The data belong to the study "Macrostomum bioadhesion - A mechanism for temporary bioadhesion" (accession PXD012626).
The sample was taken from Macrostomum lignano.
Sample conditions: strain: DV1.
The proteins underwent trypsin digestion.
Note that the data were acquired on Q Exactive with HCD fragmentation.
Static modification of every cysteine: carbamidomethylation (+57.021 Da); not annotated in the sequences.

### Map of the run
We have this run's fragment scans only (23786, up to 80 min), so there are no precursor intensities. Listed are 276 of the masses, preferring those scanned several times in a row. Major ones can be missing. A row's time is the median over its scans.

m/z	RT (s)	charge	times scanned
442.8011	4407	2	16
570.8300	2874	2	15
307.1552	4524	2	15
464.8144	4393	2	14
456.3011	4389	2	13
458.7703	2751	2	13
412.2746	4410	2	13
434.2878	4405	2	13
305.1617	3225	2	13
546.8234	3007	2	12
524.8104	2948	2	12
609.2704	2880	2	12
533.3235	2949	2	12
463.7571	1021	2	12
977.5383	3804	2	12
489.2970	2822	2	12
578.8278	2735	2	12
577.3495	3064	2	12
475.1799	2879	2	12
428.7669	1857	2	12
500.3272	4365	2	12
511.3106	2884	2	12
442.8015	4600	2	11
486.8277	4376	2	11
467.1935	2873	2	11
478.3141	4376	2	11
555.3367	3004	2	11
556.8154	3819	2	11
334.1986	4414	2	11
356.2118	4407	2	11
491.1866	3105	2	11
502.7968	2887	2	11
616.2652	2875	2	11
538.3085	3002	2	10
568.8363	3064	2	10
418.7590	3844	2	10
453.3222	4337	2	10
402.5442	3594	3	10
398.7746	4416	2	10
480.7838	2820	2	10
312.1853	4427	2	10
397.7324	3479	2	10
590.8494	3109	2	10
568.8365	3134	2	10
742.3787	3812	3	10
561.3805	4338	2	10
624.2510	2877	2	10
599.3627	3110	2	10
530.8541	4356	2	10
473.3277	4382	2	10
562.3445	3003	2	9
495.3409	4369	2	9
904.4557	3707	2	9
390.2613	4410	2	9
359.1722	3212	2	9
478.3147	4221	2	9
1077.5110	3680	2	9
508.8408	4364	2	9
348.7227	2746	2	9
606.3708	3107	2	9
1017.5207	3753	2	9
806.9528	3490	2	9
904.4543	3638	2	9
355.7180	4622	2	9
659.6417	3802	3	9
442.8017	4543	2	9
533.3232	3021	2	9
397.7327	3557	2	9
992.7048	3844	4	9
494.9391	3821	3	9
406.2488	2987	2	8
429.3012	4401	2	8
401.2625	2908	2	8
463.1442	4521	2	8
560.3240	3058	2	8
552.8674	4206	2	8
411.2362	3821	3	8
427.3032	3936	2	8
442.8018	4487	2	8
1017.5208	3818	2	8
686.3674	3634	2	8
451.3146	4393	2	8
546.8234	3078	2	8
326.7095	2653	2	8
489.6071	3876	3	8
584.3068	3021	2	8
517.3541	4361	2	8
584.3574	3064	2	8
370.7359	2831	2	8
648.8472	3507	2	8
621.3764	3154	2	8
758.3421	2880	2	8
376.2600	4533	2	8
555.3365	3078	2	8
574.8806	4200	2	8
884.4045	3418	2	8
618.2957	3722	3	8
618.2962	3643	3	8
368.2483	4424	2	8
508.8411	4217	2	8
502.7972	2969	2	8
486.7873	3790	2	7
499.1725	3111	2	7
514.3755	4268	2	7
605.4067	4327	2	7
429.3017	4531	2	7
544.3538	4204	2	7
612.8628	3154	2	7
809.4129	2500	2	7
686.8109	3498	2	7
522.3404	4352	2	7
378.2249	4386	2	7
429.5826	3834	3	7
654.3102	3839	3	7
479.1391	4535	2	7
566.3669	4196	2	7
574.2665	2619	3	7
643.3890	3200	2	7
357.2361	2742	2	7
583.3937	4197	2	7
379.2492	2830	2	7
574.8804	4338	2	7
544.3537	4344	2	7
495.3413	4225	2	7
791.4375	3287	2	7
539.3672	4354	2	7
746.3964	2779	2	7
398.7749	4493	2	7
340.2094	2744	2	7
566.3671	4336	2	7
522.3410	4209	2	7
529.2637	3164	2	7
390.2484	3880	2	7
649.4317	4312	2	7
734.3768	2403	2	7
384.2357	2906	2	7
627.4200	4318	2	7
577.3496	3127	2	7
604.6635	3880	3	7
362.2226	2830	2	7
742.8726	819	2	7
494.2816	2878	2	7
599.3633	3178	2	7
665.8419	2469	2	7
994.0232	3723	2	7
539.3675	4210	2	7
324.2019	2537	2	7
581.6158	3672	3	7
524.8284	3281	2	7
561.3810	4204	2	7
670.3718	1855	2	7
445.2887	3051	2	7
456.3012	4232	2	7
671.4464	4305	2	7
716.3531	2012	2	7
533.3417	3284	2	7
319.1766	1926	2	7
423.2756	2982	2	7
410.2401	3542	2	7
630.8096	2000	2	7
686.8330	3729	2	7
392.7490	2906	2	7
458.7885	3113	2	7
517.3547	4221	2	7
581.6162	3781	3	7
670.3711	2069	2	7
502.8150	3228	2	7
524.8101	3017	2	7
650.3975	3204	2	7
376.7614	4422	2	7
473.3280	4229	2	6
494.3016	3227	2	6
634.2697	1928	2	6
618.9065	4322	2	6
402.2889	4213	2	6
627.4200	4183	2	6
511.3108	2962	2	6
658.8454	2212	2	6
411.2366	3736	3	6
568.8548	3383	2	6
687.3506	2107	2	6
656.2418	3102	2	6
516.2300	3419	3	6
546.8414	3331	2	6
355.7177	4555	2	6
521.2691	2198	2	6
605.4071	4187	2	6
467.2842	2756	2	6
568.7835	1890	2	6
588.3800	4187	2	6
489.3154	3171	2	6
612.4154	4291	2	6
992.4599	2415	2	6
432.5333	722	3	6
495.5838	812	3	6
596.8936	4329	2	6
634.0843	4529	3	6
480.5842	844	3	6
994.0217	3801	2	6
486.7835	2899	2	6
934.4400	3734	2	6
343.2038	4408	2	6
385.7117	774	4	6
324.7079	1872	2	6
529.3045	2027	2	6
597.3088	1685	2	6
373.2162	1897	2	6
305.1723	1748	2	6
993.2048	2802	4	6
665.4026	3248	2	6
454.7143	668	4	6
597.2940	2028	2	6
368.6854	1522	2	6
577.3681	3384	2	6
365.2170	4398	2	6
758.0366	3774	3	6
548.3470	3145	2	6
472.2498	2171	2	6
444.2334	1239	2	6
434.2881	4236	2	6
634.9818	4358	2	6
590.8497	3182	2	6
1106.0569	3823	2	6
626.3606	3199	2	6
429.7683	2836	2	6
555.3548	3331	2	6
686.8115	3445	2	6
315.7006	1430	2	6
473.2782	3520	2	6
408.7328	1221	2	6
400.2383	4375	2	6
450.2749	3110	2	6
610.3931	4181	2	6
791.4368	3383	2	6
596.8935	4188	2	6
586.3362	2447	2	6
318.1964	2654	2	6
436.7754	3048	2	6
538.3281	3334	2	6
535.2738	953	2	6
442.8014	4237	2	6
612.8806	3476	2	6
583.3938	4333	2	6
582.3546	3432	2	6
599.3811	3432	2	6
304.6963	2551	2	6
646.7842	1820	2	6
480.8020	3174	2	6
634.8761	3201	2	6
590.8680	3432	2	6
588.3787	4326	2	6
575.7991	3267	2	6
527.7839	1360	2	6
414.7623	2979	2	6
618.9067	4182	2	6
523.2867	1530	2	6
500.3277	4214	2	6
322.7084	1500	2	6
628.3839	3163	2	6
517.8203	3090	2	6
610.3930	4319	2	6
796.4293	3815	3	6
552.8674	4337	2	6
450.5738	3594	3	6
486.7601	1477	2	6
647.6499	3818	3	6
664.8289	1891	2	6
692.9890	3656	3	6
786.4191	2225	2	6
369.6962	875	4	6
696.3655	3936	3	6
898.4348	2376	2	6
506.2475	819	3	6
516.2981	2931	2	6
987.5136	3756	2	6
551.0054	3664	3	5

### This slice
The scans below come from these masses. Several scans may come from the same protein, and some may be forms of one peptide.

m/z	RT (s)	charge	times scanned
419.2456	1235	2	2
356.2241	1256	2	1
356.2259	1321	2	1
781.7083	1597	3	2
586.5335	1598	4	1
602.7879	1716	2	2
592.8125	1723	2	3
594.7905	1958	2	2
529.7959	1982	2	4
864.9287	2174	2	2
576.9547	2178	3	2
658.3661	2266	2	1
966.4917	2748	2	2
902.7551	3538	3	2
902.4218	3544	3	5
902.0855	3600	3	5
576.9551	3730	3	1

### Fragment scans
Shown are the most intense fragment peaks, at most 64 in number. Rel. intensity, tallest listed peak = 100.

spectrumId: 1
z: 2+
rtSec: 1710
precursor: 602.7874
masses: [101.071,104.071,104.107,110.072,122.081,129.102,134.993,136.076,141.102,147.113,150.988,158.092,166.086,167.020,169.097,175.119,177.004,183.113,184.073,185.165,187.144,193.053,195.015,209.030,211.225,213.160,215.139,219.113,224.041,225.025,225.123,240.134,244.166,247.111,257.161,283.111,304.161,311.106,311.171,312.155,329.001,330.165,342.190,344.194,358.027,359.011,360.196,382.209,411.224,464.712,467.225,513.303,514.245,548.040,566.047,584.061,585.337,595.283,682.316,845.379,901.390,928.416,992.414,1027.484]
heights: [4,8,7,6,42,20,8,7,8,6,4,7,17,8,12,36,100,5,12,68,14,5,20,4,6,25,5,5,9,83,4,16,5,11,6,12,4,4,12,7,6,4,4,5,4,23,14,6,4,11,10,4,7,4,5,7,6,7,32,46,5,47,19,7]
Suggested sequence: IVM(ox)YSQYER
Chance of being right: 0.99
From: Troponin T (BOX15_Mlig023512g1, A0A267FH39)
Matched peaks:
imm(Q): 101.071
imm(Y): 136.076
y1-NH3: 158.092
y1: 175.119
a2: 185.165
b2: 213.160
y2: 304.161
b3: 360.196
y3: 467.225
y4: 595.283
y5: 682.316
y6: 845.379
y7-CH4SO: 928.416
y7: 992.414
y8-CH4SO: 1027.484

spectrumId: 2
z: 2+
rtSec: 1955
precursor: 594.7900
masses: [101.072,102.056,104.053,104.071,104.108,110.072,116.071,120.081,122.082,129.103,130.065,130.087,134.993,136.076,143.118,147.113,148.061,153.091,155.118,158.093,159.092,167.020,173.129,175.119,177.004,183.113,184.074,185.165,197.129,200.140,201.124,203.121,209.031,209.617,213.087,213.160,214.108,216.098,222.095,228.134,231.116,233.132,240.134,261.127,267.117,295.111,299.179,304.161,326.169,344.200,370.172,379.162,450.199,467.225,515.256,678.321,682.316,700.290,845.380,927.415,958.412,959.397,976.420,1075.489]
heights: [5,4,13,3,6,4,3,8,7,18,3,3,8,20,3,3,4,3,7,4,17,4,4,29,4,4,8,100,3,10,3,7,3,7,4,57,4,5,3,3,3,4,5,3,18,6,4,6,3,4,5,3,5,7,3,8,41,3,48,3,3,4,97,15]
Compared with scan 1, the neutral mass is about 15.99 Da lighter. The peaks in common include that scan's b2, y1, y2, y3, y5 and y6. Shifted by that mass: that scan's b3 to 344.200, y7 to 976.420.
Suggested sequence: IVMYSQYER
Chance of being right: 0.99
From: Troponin T (BOX15_Mlig023512g1, A0A267FH39)
Matched peaks:
imm(Q): 101.072
imm(E): 102.056
imm(M): 104.053
imm(Y): 136.076
y1-NH3: 158.093
y1: 175.119
a2: 185.165
int(VM-CO): 203.121
b2: 213.160
int(SQ): 216.098
int(VM): 231.116
int(MY-CO): 267.117
int(MY): 295.111
y2: 304.161
b3: 344.200
int(YSQ): 379.162
y3-NH3: 450.199
y3: 467.225
y5: 682.316
y6: 845.380
y7-H2O: 958.412
y7-NH3: 959.397
y7: 976.420
y8: 1075.489

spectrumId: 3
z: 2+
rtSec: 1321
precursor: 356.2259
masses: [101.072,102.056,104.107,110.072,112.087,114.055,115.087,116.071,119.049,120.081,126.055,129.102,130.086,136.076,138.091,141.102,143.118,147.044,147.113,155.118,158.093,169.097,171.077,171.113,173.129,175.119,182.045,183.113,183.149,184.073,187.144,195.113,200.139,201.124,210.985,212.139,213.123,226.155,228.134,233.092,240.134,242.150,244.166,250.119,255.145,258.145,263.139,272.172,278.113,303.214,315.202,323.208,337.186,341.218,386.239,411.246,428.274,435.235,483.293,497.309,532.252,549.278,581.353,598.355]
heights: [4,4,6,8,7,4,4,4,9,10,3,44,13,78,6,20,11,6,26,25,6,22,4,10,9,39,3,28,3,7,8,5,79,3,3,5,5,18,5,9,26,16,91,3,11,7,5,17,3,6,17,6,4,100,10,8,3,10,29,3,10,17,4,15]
Suggested sequence: LSGIPPK
Chance of being right: 0.55
Competing matches: LGSIPPK, probability 0.35
Matched peaks for the leading candidate:
y1-H2O: 129.102
y1-NH3: 130.086
y1: 147.113
a2: 173.129
b2-H2O: 183.113
b2: 201.124
y2-H2O: 226.155
b3-H2O: 240.134
y2: 244.166
b3: 258.145
y3-H2O: 323.208
y3: 341.218
y6: 598.355

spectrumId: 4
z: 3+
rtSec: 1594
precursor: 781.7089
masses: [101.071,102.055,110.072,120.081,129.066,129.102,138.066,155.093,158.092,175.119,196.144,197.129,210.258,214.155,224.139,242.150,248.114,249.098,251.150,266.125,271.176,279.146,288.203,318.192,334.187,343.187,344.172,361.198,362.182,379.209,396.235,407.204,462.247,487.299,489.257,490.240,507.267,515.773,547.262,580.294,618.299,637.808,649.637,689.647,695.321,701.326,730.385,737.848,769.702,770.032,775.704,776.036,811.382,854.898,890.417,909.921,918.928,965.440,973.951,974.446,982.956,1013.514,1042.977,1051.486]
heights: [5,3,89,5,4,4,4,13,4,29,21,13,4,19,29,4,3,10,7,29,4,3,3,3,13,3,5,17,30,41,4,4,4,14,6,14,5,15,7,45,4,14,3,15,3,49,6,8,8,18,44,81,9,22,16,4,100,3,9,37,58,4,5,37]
Suggested sequence: QLHQGASFAEDESGRNEAQIR
Chance of being right: 0.99
From: Troponin T (BOX15_Mlig023512g1, A0A267FH39)
Matched peaks:
a1: 101.071
imm(E): 102.055
imm(H): 110.072
imm(F): 120.081
int(GA): 129.066
y1-NH3: 158.092
y1: 175.119
a2: 214.155
b2-H2O: 224.139
b2: 242.150
int(LH): 251.150
int(HQ): 266.125
y2-NH3: 271.176
y2: 288.203
b3-H2O: 361.198
b3-NH3: 362.182
b3: 379.209
y4: 487.299
b4-H2O: 489.257
b4-NH3: 490.240
b4: 507.267
y9^2+: 515.773
b5-NH3: 547.262
y10^2+: 580.294
b6-NH3: 618.299
y11^2+: 637.808
y19^3+: 701.326
y6: 730.385
y13^2+: 737.848
p-H2O^3+: 775.704
p-NH3^3+: 776.036
y14^2+: 811.382
y15^2+: 854.898
y16^2+: 890.417
y17-H2O^2+: 909.921
y17^2+: 918.928
y18-H2O^2+: 973.951
y18-NH3^2+: 974.446
y18^2+: 982.956
y9-NH3: 1013.514
y19-NH3^2+: 1042.977
y19^2+: 1051.486

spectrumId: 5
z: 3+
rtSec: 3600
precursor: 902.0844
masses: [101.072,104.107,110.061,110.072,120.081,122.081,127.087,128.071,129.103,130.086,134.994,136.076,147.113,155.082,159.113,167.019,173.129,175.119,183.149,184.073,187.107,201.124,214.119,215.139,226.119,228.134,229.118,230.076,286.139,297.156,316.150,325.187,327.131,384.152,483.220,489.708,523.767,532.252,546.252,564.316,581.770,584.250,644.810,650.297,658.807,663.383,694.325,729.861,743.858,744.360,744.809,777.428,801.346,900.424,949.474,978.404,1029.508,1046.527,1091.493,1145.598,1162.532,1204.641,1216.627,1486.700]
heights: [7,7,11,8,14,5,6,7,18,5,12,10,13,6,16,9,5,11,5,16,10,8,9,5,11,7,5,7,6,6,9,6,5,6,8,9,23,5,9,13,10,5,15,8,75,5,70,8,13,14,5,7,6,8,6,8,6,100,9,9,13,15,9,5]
Suggested sequence: TPSSTSELPKNELDNLM(ox)PSDDNQR
Chance of being right: 0.30
Competing matches: another sequence or form, probability 0.70
From: TNFR-Cys domain-containing protein (BOX15_Mlig028920g2, A0A267GIW1), if the peptide is right
Matched peaks:
imm(Q): 101.072
y1: 175.119
b3: 286.139
y8^2+: 489.708
y4: 532.252
y9^2+: 546.252
b9: 900.424
y8: 978.404
b19^2+: 1029.508
y9: 1091.493

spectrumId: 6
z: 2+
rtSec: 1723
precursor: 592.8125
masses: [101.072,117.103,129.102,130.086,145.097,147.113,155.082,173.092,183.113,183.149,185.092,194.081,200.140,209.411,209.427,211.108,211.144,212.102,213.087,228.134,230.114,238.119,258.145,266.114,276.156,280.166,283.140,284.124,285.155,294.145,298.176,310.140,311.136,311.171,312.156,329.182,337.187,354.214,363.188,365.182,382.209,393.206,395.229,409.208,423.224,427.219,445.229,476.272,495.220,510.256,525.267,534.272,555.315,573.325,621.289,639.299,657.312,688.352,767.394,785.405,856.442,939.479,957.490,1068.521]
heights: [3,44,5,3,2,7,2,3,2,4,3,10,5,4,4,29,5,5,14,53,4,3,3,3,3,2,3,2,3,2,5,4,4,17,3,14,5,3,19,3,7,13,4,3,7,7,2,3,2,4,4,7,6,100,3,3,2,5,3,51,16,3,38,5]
Suggested sequence: VQTAPDPLSEK
Chance of being right: 0.99
From: Troponin T (BOX15_Mlig023512g1, A0A267FH39)
Matched peaks:
imm(Q): 101.072
y1-H2O: 129.102
y1-NH3: 130.086
int(TA-CO): 145.097
y1: 147.113
int(TA-H2O): 155.082
int(TA): 173.092
int(PL-CO): 183.149
int(PD-CO): 185.092
a2: 200.140
b2-NH3: 211.108
int(PL): 211.144
int(QT-H2O): 212.102
int(PD): 213.087
b2: 228.134
int(QT): 230.114
y2-H2O: 258.145
y2: 276.156
int(PLS-H2O): 280.166
int(APD): 284.124
int(PLS): 298.176
int(PDP): 310.140
b3-H2O: 311.171
b3-NH3: 312.156
b3: 329.182
y3: 363.188
b4-H2O: 382.209
y7^2+: 393.206
int(PDPL): 423.224
int(PLSE): 427.219
y4: 476.272
int(PDPLS): 510.256
y10-H2O^2+: 534.272
y5-H2O: 555.315
y5: 573.325
int(PDPLSE): 639.299
y6: 688.352
y7-H2O: 767.394
y7: 785.405
y8: 856.442
y9-H2O: 939.479
y9: 957.490
y10-NH3: 1068.521

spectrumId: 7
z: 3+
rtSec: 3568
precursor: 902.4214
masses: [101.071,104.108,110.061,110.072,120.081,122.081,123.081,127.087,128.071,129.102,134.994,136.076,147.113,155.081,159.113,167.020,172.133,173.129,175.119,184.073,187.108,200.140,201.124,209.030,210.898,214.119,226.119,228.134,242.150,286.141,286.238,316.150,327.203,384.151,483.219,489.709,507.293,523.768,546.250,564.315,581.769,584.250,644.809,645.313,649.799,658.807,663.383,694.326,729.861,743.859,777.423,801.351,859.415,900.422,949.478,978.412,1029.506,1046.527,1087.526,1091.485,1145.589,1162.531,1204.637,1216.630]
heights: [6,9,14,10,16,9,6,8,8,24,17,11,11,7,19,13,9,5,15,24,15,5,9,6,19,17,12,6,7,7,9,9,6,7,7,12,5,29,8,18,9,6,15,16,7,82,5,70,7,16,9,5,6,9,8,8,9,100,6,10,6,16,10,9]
Suggested sequence: no confident match

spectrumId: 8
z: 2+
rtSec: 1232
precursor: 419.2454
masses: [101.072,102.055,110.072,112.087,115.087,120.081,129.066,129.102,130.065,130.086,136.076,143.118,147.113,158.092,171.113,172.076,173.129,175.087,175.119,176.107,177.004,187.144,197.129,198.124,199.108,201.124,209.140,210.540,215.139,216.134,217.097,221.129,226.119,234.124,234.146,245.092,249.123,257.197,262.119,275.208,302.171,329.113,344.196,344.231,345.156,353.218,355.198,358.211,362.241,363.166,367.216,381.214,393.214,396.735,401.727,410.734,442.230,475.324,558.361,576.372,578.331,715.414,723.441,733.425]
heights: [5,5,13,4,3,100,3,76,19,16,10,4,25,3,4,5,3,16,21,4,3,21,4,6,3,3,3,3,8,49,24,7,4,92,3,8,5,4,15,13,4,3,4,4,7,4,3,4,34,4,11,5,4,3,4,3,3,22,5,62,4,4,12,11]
Suggested sequence: NFTISKK
Chance of being right: 0.99
From: Troponin T (BOX15_Mlig023512g1, A0A267FH39)
Matched peaks:
imm(F): 120.081
y1-H2O: 129.102
y1-NH3: 130.086
y1: 147.113
int(IS-CO): 173.129
int(TI-CO): 187.144
int(TI-H2O): 197.129
int(SK-H2O): 198.124
int(IS): 201.124
int(TI): 215.139
int(SK): 216.134
int(FT-CO): 221.129
a2: 234.124
b2-NH3: 245.092
int(FT): 249.123
y2-H2O: 257.197
b2: 262.119
y2: 275.208
int(TIS): 302.171
y3-H2O: 344.231
b3-H2O: 345.156
y6-H2O^2+: 353.218
y3: 362.241
b3: 363.166
p-NH3^2+: 410.734
y4: 475.324
y5-H2O: 558.361
y5: 576.372
y6: 723.441

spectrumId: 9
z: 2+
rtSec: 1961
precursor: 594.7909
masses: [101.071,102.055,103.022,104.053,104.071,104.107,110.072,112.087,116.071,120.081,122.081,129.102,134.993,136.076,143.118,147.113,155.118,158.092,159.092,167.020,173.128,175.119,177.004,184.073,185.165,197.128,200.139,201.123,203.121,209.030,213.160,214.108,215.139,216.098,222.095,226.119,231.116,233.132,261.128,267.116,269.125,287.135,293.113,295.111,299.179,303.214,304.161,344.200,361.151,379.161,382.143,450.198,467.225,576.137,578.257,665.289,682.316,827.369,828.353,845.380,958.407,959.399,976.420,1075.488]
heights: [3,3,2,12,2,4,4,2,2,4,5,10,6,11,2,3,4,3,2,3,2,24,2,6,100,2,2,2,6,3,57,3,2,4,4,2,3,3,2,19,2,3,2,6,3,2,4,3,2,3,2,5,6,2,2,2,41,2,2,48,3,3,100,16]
The same precursor as scan 2 and at about the same time. The peaks in common include that scan's b3, y1, y2, y3, y5, y6, y7 and y8.
Suggested sequence: IVMYSQYER
Chance of being right: 0.99
From: Troponin T (BOX15_Mlig023512g1, A0A267FH39)
Matched peaks:
imm(Q): 101.071
imm(E): 102.055
imm(M): 104.053
imm(R-NH3): 112.087
imm(Y): 136.076
y1-NH3: 158.092
y1: 175.119
a2: 185.165
int(VM-CO): 203.121
b2: 213.160
int(SQ): 216.098
int(VM): 231.116
int(MY-CO): 267.116
y2-NH3: 287.135
int(YE): 293.113
int(MY): 295.111
y2: 304.161
b3: 344.200
int(YSQ-H2O): 361.151
int(YSQ): 379.161
int(MYS): 382.143
y3-NH3: 450.198
y3: 467.225
y4-NH3: 578.257
y5-NH3: 665.289
y5: 682.316
y6-H2O: 827.369
y6-NH3: 828.353
y6: 845.380
y7-H2O: 958.407
y7-NH3: 959.399
y7: 976.420
y8: 1075.488

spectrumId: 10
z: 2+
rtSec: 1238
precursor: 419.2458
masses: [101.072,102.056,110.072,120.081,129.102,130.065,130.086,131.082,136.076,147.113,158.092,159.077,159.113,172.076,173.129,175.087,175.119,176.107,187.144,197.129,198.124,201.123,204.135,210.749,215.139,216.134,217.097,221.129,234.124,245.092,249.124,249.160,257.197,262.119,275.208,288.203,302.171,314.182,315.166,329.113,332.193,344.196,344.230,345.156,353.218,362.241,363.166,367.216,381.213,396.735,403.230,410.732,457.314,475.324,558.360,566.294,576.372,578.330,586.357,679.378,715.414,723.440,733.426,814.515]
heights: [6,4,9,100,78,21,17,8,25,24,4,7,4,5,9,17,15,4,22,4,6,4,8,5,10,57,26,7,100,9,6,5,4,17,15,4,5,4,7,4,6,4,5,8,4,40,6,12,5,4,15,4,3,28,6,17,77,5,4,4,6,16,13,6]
The same precursor as scan 8 and at about the same time. Shared peaks include scan 8's b2, b3, y1, y2, y3, y4, y5 and y6.
Suggested sequence: NFTISKK
Chance of being right: 0.99
From: Troponin T (BOX15_Mlig023512g1, A0A267FH39)
Matched peaks:
imm(F): 120.081
y1-H2O: 129.102
y1-NH3: 130.086
y1: 147.113
int(IS-CO): 173.129
int(TI-CO): 187.144
int(TI-H2O): 197.129
int(SK-H2O): 198.124
int(IS): 201.123
int(TI): 215.139
int(SK): 216.134
int(FT-CO): 221.129
a2: 234.124
b2-NH3: 245.092
int(FT): 249.124
y2-H2O: 257.197
b2: 262.119
y2: 275.208
int(TIS): 302.171
y3-H2O: 344.230
b3-H2O: 345.156
y6-H2O^2+: 353.218
y3: 362.241
b3: 363.166
p-NH3^2+: 410.732
y4-H2O: 457.314
y4: 475.324
y5-H2O: 558.360
y5: 576.372
y6: 723.440
Likely interfering peptide: ASLYAQGK (2+, m/z 419.23): b2 159.077, y2 204.135, y3 332.193, y4 403.230, y5 566.294, y6 679.378

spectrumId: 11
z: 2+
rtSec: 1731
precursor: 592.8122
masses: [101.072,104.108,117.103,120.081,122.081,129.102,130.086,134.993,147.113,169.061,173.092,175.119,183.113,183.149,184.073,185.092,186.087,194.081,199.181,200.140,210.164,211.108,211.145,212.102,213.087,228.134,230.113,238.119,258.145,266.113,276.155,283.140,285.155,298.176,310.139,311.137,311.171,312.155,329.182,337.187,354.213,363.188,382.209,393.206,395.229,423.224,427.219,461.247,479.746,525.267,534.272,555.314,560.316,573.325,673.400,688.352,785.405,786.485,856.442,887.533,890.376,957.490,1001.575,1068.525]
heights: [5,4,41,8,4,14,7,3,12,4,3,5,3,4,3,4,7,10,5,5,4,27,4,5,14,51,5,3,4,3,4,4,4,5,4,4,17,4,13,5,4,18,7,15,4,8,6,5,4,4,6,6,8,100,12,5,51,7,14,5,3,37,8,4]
Same precursor as scan 6 and at about the same time. Recurring here: scan 6's y2, y3, y5, y6, y7, y7^2+, y8 and y9.
Suggested sequence: VQTAPDPLSEK
Chance of being right: 0.99
From: Troponin T (BOX15_Mlig023512g1, A0A267FH39)
Matched peaks:
imm(Q): 101.072
y1-H2O: 129.102
y1-NH3: 130.086
y1: 147.113
int(TA): 173.092
int(PL-CO): 183.149
int(PD-CO): 185.092
a2: 200.140
b2-NH3: 211.108
int(PL): 211.145
int(QT-H2O): 212.102
int(PD): 213.087
b2: 228.134
int(QT): 230.113
y2-H2O: 258.145
y2: 276.155
int(PLS): 298.176
int(PDP): 310.139
b3-H2O: 311.171
b3-NH3: 312.155
b3: 329.182
y3: 363.188
b4-H2O: 382.209
y7^2+: 393.206
int(PDPL): 423.224
int(PLSE): 427.219
y10-H2O^2+: 534.272
y5-H2O: 555.314
y5: 573.325
y6: 688.352
y7: 785.405
y8: 856.442
y9: 957.490
y10-NH3: 1068.525

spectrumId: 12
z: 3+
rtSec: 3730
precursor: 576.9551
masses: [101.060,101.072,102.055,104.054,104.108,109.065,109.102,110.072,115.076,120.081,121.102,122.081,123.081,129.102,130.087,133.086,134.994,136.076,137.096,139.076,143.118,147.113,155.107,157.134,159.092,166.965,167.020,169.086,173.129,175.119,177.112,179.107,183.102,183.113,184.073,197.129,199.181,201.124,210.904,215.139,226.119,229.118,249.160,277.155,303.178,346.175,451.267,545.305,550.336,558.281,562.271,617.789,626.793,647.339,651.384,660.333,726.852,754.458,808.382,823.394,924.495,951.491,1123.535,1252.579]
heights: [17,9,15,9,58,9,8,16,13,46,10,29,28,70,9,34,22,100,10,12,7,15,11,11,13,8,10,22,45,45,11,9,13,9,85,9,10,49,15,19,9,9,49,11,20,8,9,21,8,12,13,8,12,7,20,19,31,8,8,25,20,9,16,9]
Suggested sequence: IYSLEGDKYDLEQR
Chance of being right: 0.99
From: Troponin T (BOX15_Mlig023512g1, A0A267FH39)
Matched peaks:
imm(Q): 101.072
imm(E): 102.055
imm(Y): 136.076
y1: 175.119
a2: 249.160
b2: 277.155
y2: 303.178
b3-H2O: 346.175
y4: 545.305
y9^2+: 562.271
y10-H2O^2+: 617.789
y10^2+: 626.793
y5: 660.333
y12^2+: 726.852
y13^2+: 808.382
y6: 823.394
y7: 951.491
y9: 1123.535
y10: 1252.579

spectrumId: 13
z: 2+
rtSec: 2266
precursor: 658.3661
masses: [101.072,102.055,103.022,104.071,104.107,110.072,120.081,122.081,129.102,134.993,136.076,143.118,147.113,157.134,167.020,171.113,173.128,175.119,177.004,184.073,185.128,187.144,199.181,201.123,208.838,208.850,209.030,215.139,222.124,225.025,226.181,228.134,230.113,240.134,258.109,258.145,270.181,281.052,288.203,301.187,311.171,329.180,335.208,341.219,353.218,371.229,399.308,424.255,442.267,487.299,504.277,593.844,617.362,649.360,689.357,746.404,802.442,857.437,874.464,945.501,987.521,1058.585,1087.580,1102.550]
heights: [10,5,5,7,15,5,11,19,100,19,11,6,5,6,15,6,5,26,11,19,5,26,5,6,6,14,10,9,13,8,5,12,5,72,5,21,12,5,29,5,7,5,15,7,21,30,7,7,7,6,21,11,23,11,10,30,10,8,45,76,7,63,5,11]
Suggested sequence: EKLAQEISELR
Chance of being right: 0.99
From: Troponin T (BOX15_Mlig023512g1, A0A267FH39)
Matched peaks:
imm(Q): 101.072
a1: 102.055
int(LA-CO): 157.134
int(IS-CO): 173.128
y1: 175.119
int(LA): 185.128
int(IS): 201.123
int(QE-CO): 230.113
b2-H2O: 240.134
int(QE): 258.109
b2: 258.145
y2: 288.203
b3-H2O: 353.218
b3: 371.229
b4-H2O: 424.255
b4: 442.267
y4: 504.277
y10^2+: 593.844
y5: 617.362
p-H2O^2+: 649.360
y6: 746.404
y7-NH3: 857.437
y7: 874.464
y8: 945.501
y9: 1058.585
Likely interfering peptide: TLDGQLSDLQAR (2+, m/z 658.84): b2 215.139, y4 487.299, y6 689.357, y7 802.442, y9 987.521, y10 1102.550

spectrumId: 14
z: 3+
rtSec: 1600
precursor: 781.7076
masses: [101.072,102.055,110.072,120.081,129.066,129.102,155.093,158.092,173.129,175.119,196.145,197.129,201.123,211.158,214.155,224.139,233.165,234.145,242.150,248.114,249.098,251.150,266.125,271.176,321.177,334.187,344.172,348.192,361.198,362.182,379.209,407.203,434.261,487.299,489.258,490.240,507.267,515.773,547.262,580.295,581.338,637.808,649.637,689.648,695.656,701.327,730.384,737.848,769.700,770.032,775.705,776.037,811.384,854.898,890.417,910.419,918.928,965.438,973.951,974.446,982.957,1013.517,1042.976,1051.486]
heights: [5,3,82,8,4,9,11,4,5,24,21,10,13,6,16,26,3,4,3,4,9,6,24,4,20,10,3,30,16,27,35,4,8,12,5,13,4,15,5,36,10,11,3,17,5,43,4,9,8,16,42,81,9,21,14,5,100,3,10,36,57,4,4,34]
Same precursor as scan 4 and at about the same time. The peaks in common include that scan's y13^2+, y14^2+, y15^2+, y16^2+, y17^2+, y18^2+, y19^2+ and y19^3+.
Suggested sequence: QLHQGASFAEDESGRNEAQIR
Chance of being right: 0.99
From: Troponin T (BOX15_Mlig023512g1, A0A267FH39)
Matched peaks:
a1: 101.072
imm(E): 102.055
imm(H): 110.072
imm(F): 120.081
int(GA): 129.066
y1-NH3: 158.092
y1: 175.119
a2: 214.155
b2-H2O: 224.139
b2: 242.150
int(LH): 251.150
int(HQ): 266.125
y2-NH3: 271.176
b3-H2O: 361.198
b3-NH3: 362.182
b3: 379.209
y4: 487.299
b4-H2O: 489.258
b4-NH3: 490.240
b4: 507.267
y9^2+: 515.773
b5-NH3: 547.262
y10^2+: 580.295
y11^2+: 637.808
y19^3+: 701.327
y6: 730.384
y13^2+: 737.848
p-H2O^3+: 775.705
p-NH3^3+: 776.037
y14^2+: 811.384
y15^2+: 854.898
y16^2+: 890.417
y17-NH3^2+: 910.419
y17^2+: 918.928
y18-H2O^2+: 973.951
y18-NH3^2+: 974.446
y18^2+: 982.957
y9-NH3: 1013.517
y19-NH3^2+: 1042.976
y19^2+: 1051.486

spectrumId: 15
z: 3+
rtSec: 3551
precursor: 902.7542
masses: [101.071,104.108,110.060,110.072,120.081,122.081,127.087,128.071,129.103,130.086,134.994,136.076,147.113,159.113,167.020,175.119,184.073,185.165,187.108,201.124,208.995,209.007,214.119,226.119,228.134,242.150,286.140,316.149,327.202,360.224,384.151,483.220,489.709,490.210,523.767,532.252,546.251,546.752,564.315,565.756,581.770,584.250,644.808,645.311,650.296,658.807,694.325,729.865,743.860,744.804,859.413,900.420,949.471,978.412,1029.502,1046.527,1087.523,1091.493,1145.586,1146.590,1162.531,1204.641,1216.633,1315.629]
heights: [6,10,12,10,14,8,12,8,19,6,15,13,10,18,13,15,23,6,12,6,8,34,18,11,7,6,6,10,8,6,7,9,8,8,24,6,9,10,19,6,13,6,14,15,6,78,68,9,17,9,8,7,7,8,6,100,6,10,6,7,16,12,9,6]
Suggested sequence: TPSSTSELPKNELDNLM(ox)PSDDNQR selected as M+2
Chance of being right: 0.40
Competing matches: another sequence or form, probability 0.60
From: TNFR-Cys domain-containing protein (BOX15_Mlig028920g2, A0A267GIW1), if the peptide is right
Matched peaks:
imm(Q): 101.071
y1: 175.119
b3: 286.140
y8^2+: 489.709
y8^2+ isotope: 490.210
y4: 532.252
y9^2+: 546.251
y9^2+ isotope: 546.752
b9: 900.420
y8: 978.412
b19^2+: 1029.502
y9: 1091.493

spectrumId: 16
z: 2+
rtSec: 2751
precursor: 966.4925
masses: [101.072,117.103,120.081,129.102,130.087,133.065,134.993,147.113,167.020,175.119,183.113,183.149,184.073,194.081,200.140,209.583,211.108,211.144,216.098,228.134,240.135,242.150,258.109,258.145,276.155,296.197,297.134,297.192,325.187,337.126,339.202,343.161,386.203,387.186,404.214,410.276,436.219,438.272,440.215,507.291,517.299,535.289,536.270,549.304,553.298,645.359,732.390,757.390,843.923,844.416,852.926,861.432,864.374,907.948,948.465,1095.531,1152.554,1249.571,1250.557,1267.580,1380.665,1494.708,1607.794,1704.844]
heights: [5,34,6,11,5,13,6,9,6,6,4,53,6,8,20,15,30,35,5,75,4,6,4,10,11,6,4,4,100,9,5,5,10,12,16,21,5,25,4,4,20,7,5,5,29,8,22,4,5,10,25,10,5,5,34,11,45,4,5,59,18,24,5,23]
Suggested sequence: VQPLNIDGFSESQLQEK
Chance of being right: 0.99
From: Troponin T (BOX15_Mlig023512g1, A0A267FH39)
Matched peaks:
imm(Q): 101.072
imm(F): 120.081
y1-H2O: 129.102
y1-NH3: 130.087
y1: 147.113
int(PL-CO): 183.149
a2: 200.140
b2-NH3: 211.108
int(PL): 211.144
int(SQ): 216.098
b2: 228.134
int(QL): 242.150
int(QE): 258.109
y2-H2O: 258.145
y2: 276.155
a3: 297.192
b3: 325.187
int(QPL): 339.202
int(NID): 343.161
y3-H2O: 386.203
y3-NH3: 387.186
y3: 404.214
a4: 410.276
b4: 438.272
y4: 517.299
b5-NH3: 535.289
int(PLNID): 553.298
y5: 645.359
y6: 732.390
y15-H2O^2+: 843.923
y15^2+: 852.926
y7: 861.432
y16-H2O^2+: 907.948
y8: 948.465
y9: 1095.531
y10: 1152.554
y11-H2O: 1249.571
y11-NH3: 1250.557
y11: 1267.580
y12: 1380.665
y13: 1494.708
y14: 1607.794
y15: 1704.844

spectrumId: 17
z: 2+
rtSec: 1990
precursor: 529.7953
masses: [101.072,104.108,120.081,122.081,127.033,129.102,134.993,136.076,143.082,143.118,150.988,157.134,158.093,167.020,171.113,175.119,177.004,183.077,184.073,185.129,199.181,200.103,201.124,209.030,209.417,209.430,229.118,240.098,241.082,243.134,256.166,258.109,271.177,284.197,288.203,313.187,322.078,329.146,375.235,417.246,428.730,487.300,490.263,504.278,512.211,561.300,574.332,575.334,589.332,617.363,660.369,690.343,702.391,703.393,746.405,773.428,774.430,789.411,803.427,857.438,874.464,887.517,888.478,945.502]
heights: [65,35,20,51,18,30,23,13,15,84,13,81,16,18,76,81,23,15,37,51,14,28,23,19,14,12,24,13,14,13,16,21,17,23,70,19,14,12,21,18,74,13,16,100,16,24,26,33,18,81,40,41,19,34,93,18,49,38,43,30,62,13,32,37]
Relative to scan 13, this peptide measures about 257.14 Da lighter. Recurring here: scan 13's y1, y2, y4, y5, y6, y7 and y8. Moved by the same mass: that scan's b4 to 185.129 (b2 here).
Suggested sequence: LAQEISELR
Chance of being right: 0.99
From: Troponin T (BOX15_Mlig023512g1, A0A267FH39)
Matched peaks:
imm(Q): 101.072
a2: 157.134
y1-NH3: 158.093
y1: 175.119
b2: 185.129
y2-NH3: 271.177
y2: 288.203
b3: 313.187
int(AQE): 329.146
y3: 417.246
y7-H2O^2+: 428.730
y4: 504.278
y5: 617.363
y6: 746.405
y7-NH3: 857.438
y7: 874.464
y8: 945.502
Likely interfering peptide: GLLAQSGAIAR (2+, m/z 528.81): b2 171.113, b3 284.197, y5 487.300, y6 574.332, y7 702.391, y8 773.428

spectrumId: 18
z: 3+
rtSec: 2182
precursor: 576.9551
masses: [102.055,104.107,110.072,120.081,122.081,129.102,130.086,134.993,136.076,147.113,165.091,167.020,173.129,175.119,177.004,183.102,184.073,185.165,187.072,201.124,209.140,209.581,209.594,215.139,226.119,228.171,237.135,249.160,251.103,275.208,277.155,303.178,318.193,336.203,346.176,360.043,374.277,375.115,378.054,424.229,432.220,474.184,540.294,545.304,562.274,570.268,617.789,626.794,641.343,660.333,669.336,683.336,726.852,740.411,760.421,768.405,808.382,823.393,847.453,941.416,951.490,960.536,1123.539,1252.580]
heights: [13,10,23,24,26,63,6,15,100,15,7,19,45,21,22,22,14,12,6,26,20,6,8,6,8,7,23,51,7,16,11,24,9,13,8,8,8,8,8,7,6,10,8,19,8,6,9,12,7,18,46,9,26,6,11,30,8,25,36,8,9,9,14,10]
Same precursor as scan 12, but 26 min earlier. Shared peaks include scan 12's y6, y7, y9, y9^2+, y10, y10^2+, y12^2+ and y13^2+.
Suggested sequence: IYSLEGDKYDLEQR
Chance of being right: 0.99
From: Troponin T (BOX15_Mlig023512g1, A0A267FH39)
Matched peaks:
imm(E): 102.055
imm(Y): 136.076
y1: 175.119
a2: 249.160
b2: 277.155
y2: 303.178
b3-H2O: 346.176
y3: 432.220
y4: 545.304
y9^2+: 562.274
y10-H2O^2+: 617.789
y10^2+: 626.794
y5: 660.333
y11^2+: 683.336
y12^2+: 726.852
y13^2+: 808.382
y6: 823.393
y7: 951.490
y9: 1123.539
y10: 1252.580
Likely interfering peptide: HVVFGEVISGDDVVKK (3+, m/z 576.65): y1 147.113, b2 237.135, y2 275.208, b3 336.203, y3 374.277, b5 540.294, b6 669.336, y7 760.421, b7 768.405, y8 847.453, y9 960.536

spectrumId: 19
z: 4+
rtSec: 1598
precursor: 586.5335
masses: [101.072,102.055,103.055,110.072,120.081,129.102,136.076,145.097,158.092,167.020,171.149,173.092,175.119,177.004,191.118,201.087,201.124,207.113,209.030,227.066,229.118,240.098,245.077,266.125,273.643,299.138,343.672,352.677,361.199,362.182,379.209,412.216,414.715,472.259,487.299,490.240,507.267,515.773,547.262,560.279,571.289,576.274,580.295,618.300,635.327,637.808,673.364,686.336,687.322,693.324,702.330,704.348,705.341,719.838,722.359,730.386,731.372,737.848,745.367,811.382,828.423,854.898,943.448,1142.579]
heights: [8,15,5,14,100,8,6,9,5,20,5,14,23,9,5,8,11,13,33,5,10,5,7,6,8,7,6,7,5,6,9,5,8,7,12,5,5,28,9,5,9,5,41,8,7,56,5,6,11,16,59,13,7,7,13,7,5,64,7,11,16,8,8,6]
Same neutral mass as scan 4, at another charge and at about the same time. The peaks in common include scan 4's y4, y6, y9^2+, y10^2+, y11^2+, y13^2+, y14^2+ and y15^2+.
Suggested sequence: QLHQGASFAEDESGRNEAQIR
Chance of being right: 0.99
From: Troponin T (BOX15_Mlig023512g1, A0A267FH39)
Matched peaks:
a1: 101.072
imm(E): 102.055
imm(H): 110.072
imm(F): 120.081
y1-NH3: 158.092
int(AE-CO): 173.092
y1: 175.119
int(AE): 201.087
int(ED-H2O): 227.066
int(ED): 245.077
int(HQ): 266.125
b5-H2O^2+: 273.643
b7-H2O^2+: 352.677
b3-H2O: 361.199
b3-NH3: 362.182
b3: 379.209
y8^2+: 472.259
y4: 487.299
b4-NH3: 490.240
b4: 507.267
y9^2+: 515.773
b5-NH3: 547.262
y10-H2O^2+: 571.289
y10^2+: 580.295
b6-NH3: 618.300
b6: 635.327
y11^2+: 637.808
y12-H2O^2+: 693.324
y12^2+: 702.330
b7-H2O: 704.348
b7: 722.359
y6: 730.386
y13^2+: 737.848
y14^2+: 811.382
y15^2+: 854.898

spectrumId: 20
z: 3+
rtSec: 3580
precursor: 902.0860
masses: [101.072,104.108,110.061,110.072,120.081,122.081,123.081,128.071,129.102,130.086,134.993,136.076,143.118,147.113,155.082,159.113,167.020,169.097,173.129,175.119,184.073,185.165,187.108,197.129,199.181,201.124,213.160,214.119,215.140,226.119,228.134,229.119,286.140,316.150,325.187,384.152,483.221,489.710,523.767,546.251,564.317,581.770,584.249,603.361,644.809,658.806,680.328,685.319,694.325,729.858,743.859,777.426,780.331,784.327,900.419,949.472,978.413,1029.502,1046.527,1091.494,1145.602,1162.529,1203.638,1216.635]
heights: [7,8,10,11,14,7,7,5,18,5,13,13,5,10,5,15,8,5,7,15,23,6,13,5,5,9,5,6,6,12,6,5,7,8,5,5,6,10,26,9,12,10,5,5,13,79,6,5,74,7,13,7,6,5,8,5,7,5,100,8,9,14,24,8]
Suggested sequence: no confident match

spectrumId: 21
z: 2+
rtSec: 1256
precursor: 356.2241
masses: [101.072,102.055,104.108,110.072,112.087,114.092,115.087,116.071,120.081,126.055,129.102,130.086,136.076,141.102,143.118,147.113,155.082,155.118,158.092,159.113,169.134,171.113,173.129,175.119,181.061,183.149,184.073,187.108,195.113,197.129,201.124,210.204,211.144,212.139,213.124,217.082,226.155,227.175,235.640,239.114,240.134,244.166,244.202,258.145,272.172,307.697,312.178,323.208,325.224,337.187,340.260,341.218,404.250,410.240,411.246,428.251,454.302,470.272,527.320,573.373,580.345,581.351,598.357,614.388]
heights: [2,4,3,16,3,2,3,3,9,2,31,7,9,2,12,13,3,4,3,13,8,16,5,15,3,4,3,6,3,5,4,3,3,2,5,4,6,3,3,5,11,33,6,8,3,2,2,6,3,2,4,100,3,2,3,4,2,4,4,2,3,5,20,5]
Suggested sequence: LGSIPPK
Chance of being right: 0.65
Competing matches: LSGIPPK, probability 0.30
From: Troponin T (BOX15_Mlig023512g1, A0A267FH39), if the peptide is right
Matched peaks for the leading candidate:
y1-H2O: 129.102
y1-NH3: 130.086
a2: 143.118
y1: 147.113
b2: 171.113
int(SI-CO): 173.129
int(IP-CO): 183.149
int(PP): 195.113
int(SI): 201.124
int(IP): 211.144
y2-H2O: 226.155
b3-H2O: 240.134
y2: 244.166
b3: 258.145
y3-H2O: 323.208
y3: 341.218
y4: 454.302
y6-H2O: 580.345
y6: 598.357

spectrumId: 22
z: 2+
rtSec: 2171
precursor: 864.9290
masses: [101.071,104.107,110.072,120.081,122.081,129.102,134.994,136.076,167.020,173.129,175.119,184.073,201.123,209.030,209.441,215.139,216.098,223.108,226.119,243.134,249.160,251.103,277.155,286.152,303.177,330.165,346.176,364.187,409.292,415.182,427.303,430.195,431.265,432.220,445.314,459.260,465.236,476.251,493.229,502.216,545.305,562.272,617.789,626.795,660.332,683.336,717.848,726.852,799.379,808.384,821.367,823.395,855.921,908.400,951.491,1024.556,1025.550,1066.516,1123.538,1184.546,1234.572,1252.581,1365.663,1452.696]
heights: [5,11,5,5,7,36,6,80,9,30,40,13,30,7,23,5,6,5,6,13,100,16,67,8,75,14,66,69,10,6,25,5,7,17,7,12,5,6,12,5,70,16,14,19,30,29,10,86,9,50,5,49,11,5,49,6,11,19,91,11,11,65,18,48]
The same neutral mass as scan 12, at another charge, but 26 min earlier. Recurring here: that scan's y6, y7, y9, y9^2+, y10, y10^2+, y12^2+ and y13^2+.
Suggested sequence: IYSLEGDKYDLEQR
Chance of being right: 0.99
From: Troponin T (BOX15_Mlig023512g1, A0A267FH39)
Matched peaks:
imm(Q): 101.071
imm(Y): 136.076
int(SL-CO): 173.129
y1: 175.119
int(SL): 201.123
int(LE-CO): 215.139
int(YS-CO): 223.108
int(LE): 243.134
a2: 249.160
int(YS): 251.103
b2: 277.155
y2-NH3: 286.152
y2: 303.177
int(SLE): 330.165
b3-H2O: 346.176
b3: 364.187
int(LEGD): 415.182
int(EGDK): 430.195
y3: 432.220
b4-H2O: 459.260
y7^2+: 476.251
int(YSLE): 493.229
y4: 545.305
y9^2+: 562.272
y10-H2O^2+: 617.789
y10^2+: 626.795
y5: 660.332
y11^2+: 683.336
y12-H2O^2+: 717.848
y12^2+: 726.852
y13-H2O^2+: 799.379
y13^2+: 808.384
y6: 823.395
p-H2O^2+: 855.921
y7: 951.491
y8: 1066.516
y9: 1123.538
b10: 1184.546
y10-H2O: 1234.572
y10: 1252.581
y11: 1365.663
y12: 1452.696

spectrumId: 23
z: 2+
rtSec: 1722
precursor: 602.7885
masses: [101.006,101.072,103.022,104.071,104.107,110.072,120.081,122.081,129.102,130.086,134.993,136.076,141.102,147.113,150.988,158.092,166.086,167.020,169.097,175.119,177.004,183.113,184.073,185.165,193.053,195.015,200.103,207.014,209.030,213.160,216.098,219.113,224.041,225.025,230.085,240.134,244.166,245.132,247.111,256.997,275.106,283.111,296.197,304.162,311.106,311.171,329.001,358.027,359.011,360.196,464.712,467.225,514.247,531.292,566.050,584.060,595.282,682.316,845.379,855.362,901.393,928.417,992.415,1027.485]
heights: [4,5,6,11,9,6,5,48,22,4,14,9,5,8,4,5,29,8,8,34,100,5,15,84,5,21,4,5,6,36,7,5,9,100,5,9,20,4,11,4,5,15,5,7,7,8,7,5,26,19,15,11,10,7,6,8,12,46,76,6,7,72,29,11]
The same precursor as scan 1 and at about the same time. Recurring here: that scan's b3, y1, y2, y3, y4, y5, y6 and y7.
Suggested sequence: IVM(ox)YSQYER
Chance of being right: 0.99
From: Troponin T (BOX15_Mlig023512g1, A0A267FH39)
Matched peaks:
imm(Q): 101.072
imm(Y): 136.076
y1-NH3: 158.092
y1: 175.119
a2: 185.165
b2: 213.160
b3-CH4SO: 296.197
y2: 304.162
b3: 360.196
y3: 467.225
y4: 595.282
y5: 682.316
y6: 845.379
y7-CH4SO: 928.417
y7: 992.415
y8-CH4SO: 1027.485

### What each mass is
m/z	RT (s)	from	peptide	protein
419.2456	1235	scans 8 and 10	NFTISKK	Troponin T (A0A267FH39)
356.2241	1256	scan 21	LGSIPPK (uncertain)	Troponin T (A0A267FH39), if the peptide is right
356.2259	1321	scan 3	LSGIPPK (uncertain)	-
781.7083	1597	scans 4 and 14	QLHQGASFAEDESGRNEAQIR	Troponin T (A0A267FH39)
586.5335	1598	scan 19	QLHQGASFAEDESGRNEAQIR	Troponin T (A0A267FH39)
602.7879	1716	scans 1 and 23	IVM(ox)YSQYER	Troponin T (A0A267FH39)
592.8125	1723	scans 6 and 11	VQTAPDPLSEK	Troponin T (A0A267FH39)
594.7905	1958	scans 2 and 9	IVMYSQYER	Troponin T (A0A267FH39)
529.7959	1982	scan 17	LAQEISELR	Troponin T (A0A267FH39)
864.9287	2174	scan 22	IYSLEGDKYDLEQR	Troponin T (A0A267FH39)
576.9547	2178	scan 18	IYSLEGDKYDLEQR	Troponin T (A0A267FH39)
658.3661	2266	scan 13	EKLAQEISELR	Troponin T (A0A267FH39)
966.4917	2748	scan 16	VQPLNIDGFSESQLQEK	Troponin T (A0A267FH39)
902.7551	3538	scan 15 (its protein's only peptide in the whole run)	TPSSTSELPKNELDNLM(ox)PSDDNQR selected as M+2 (only a guess)	TNFR-Cys domain-containing protein (A0A267GIW1), if the peptide is right (rests on one peptide)
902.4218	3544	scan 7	unassigned	-
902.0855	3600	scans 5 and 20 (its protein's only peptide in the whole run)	TPSSTSELPKNELDNLM(ox)PSDDNQR (only a guess)	TNFR-Cys domain-containing protein (A0A267GIW1), if the peptide is right (rests on one peptide)
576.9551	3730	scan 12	IYSLEGDKYDLEQR	Troponin T (A0A267FH39)

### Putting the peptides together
- Scans 1, 2, 4, 6, 8, 9, 10, 11, 12, 13, 14, 16, 17, 18, 19, 22 and 23: 8 peptides of Troponin T (BOX15_Mlig023512g1, A0A267FH39). These scans cover residues 43-63, 91-101, 169-175, 209-225, 233-246, 276-286 and 294-302 of its 362 residues. Scan 21 may belong here too.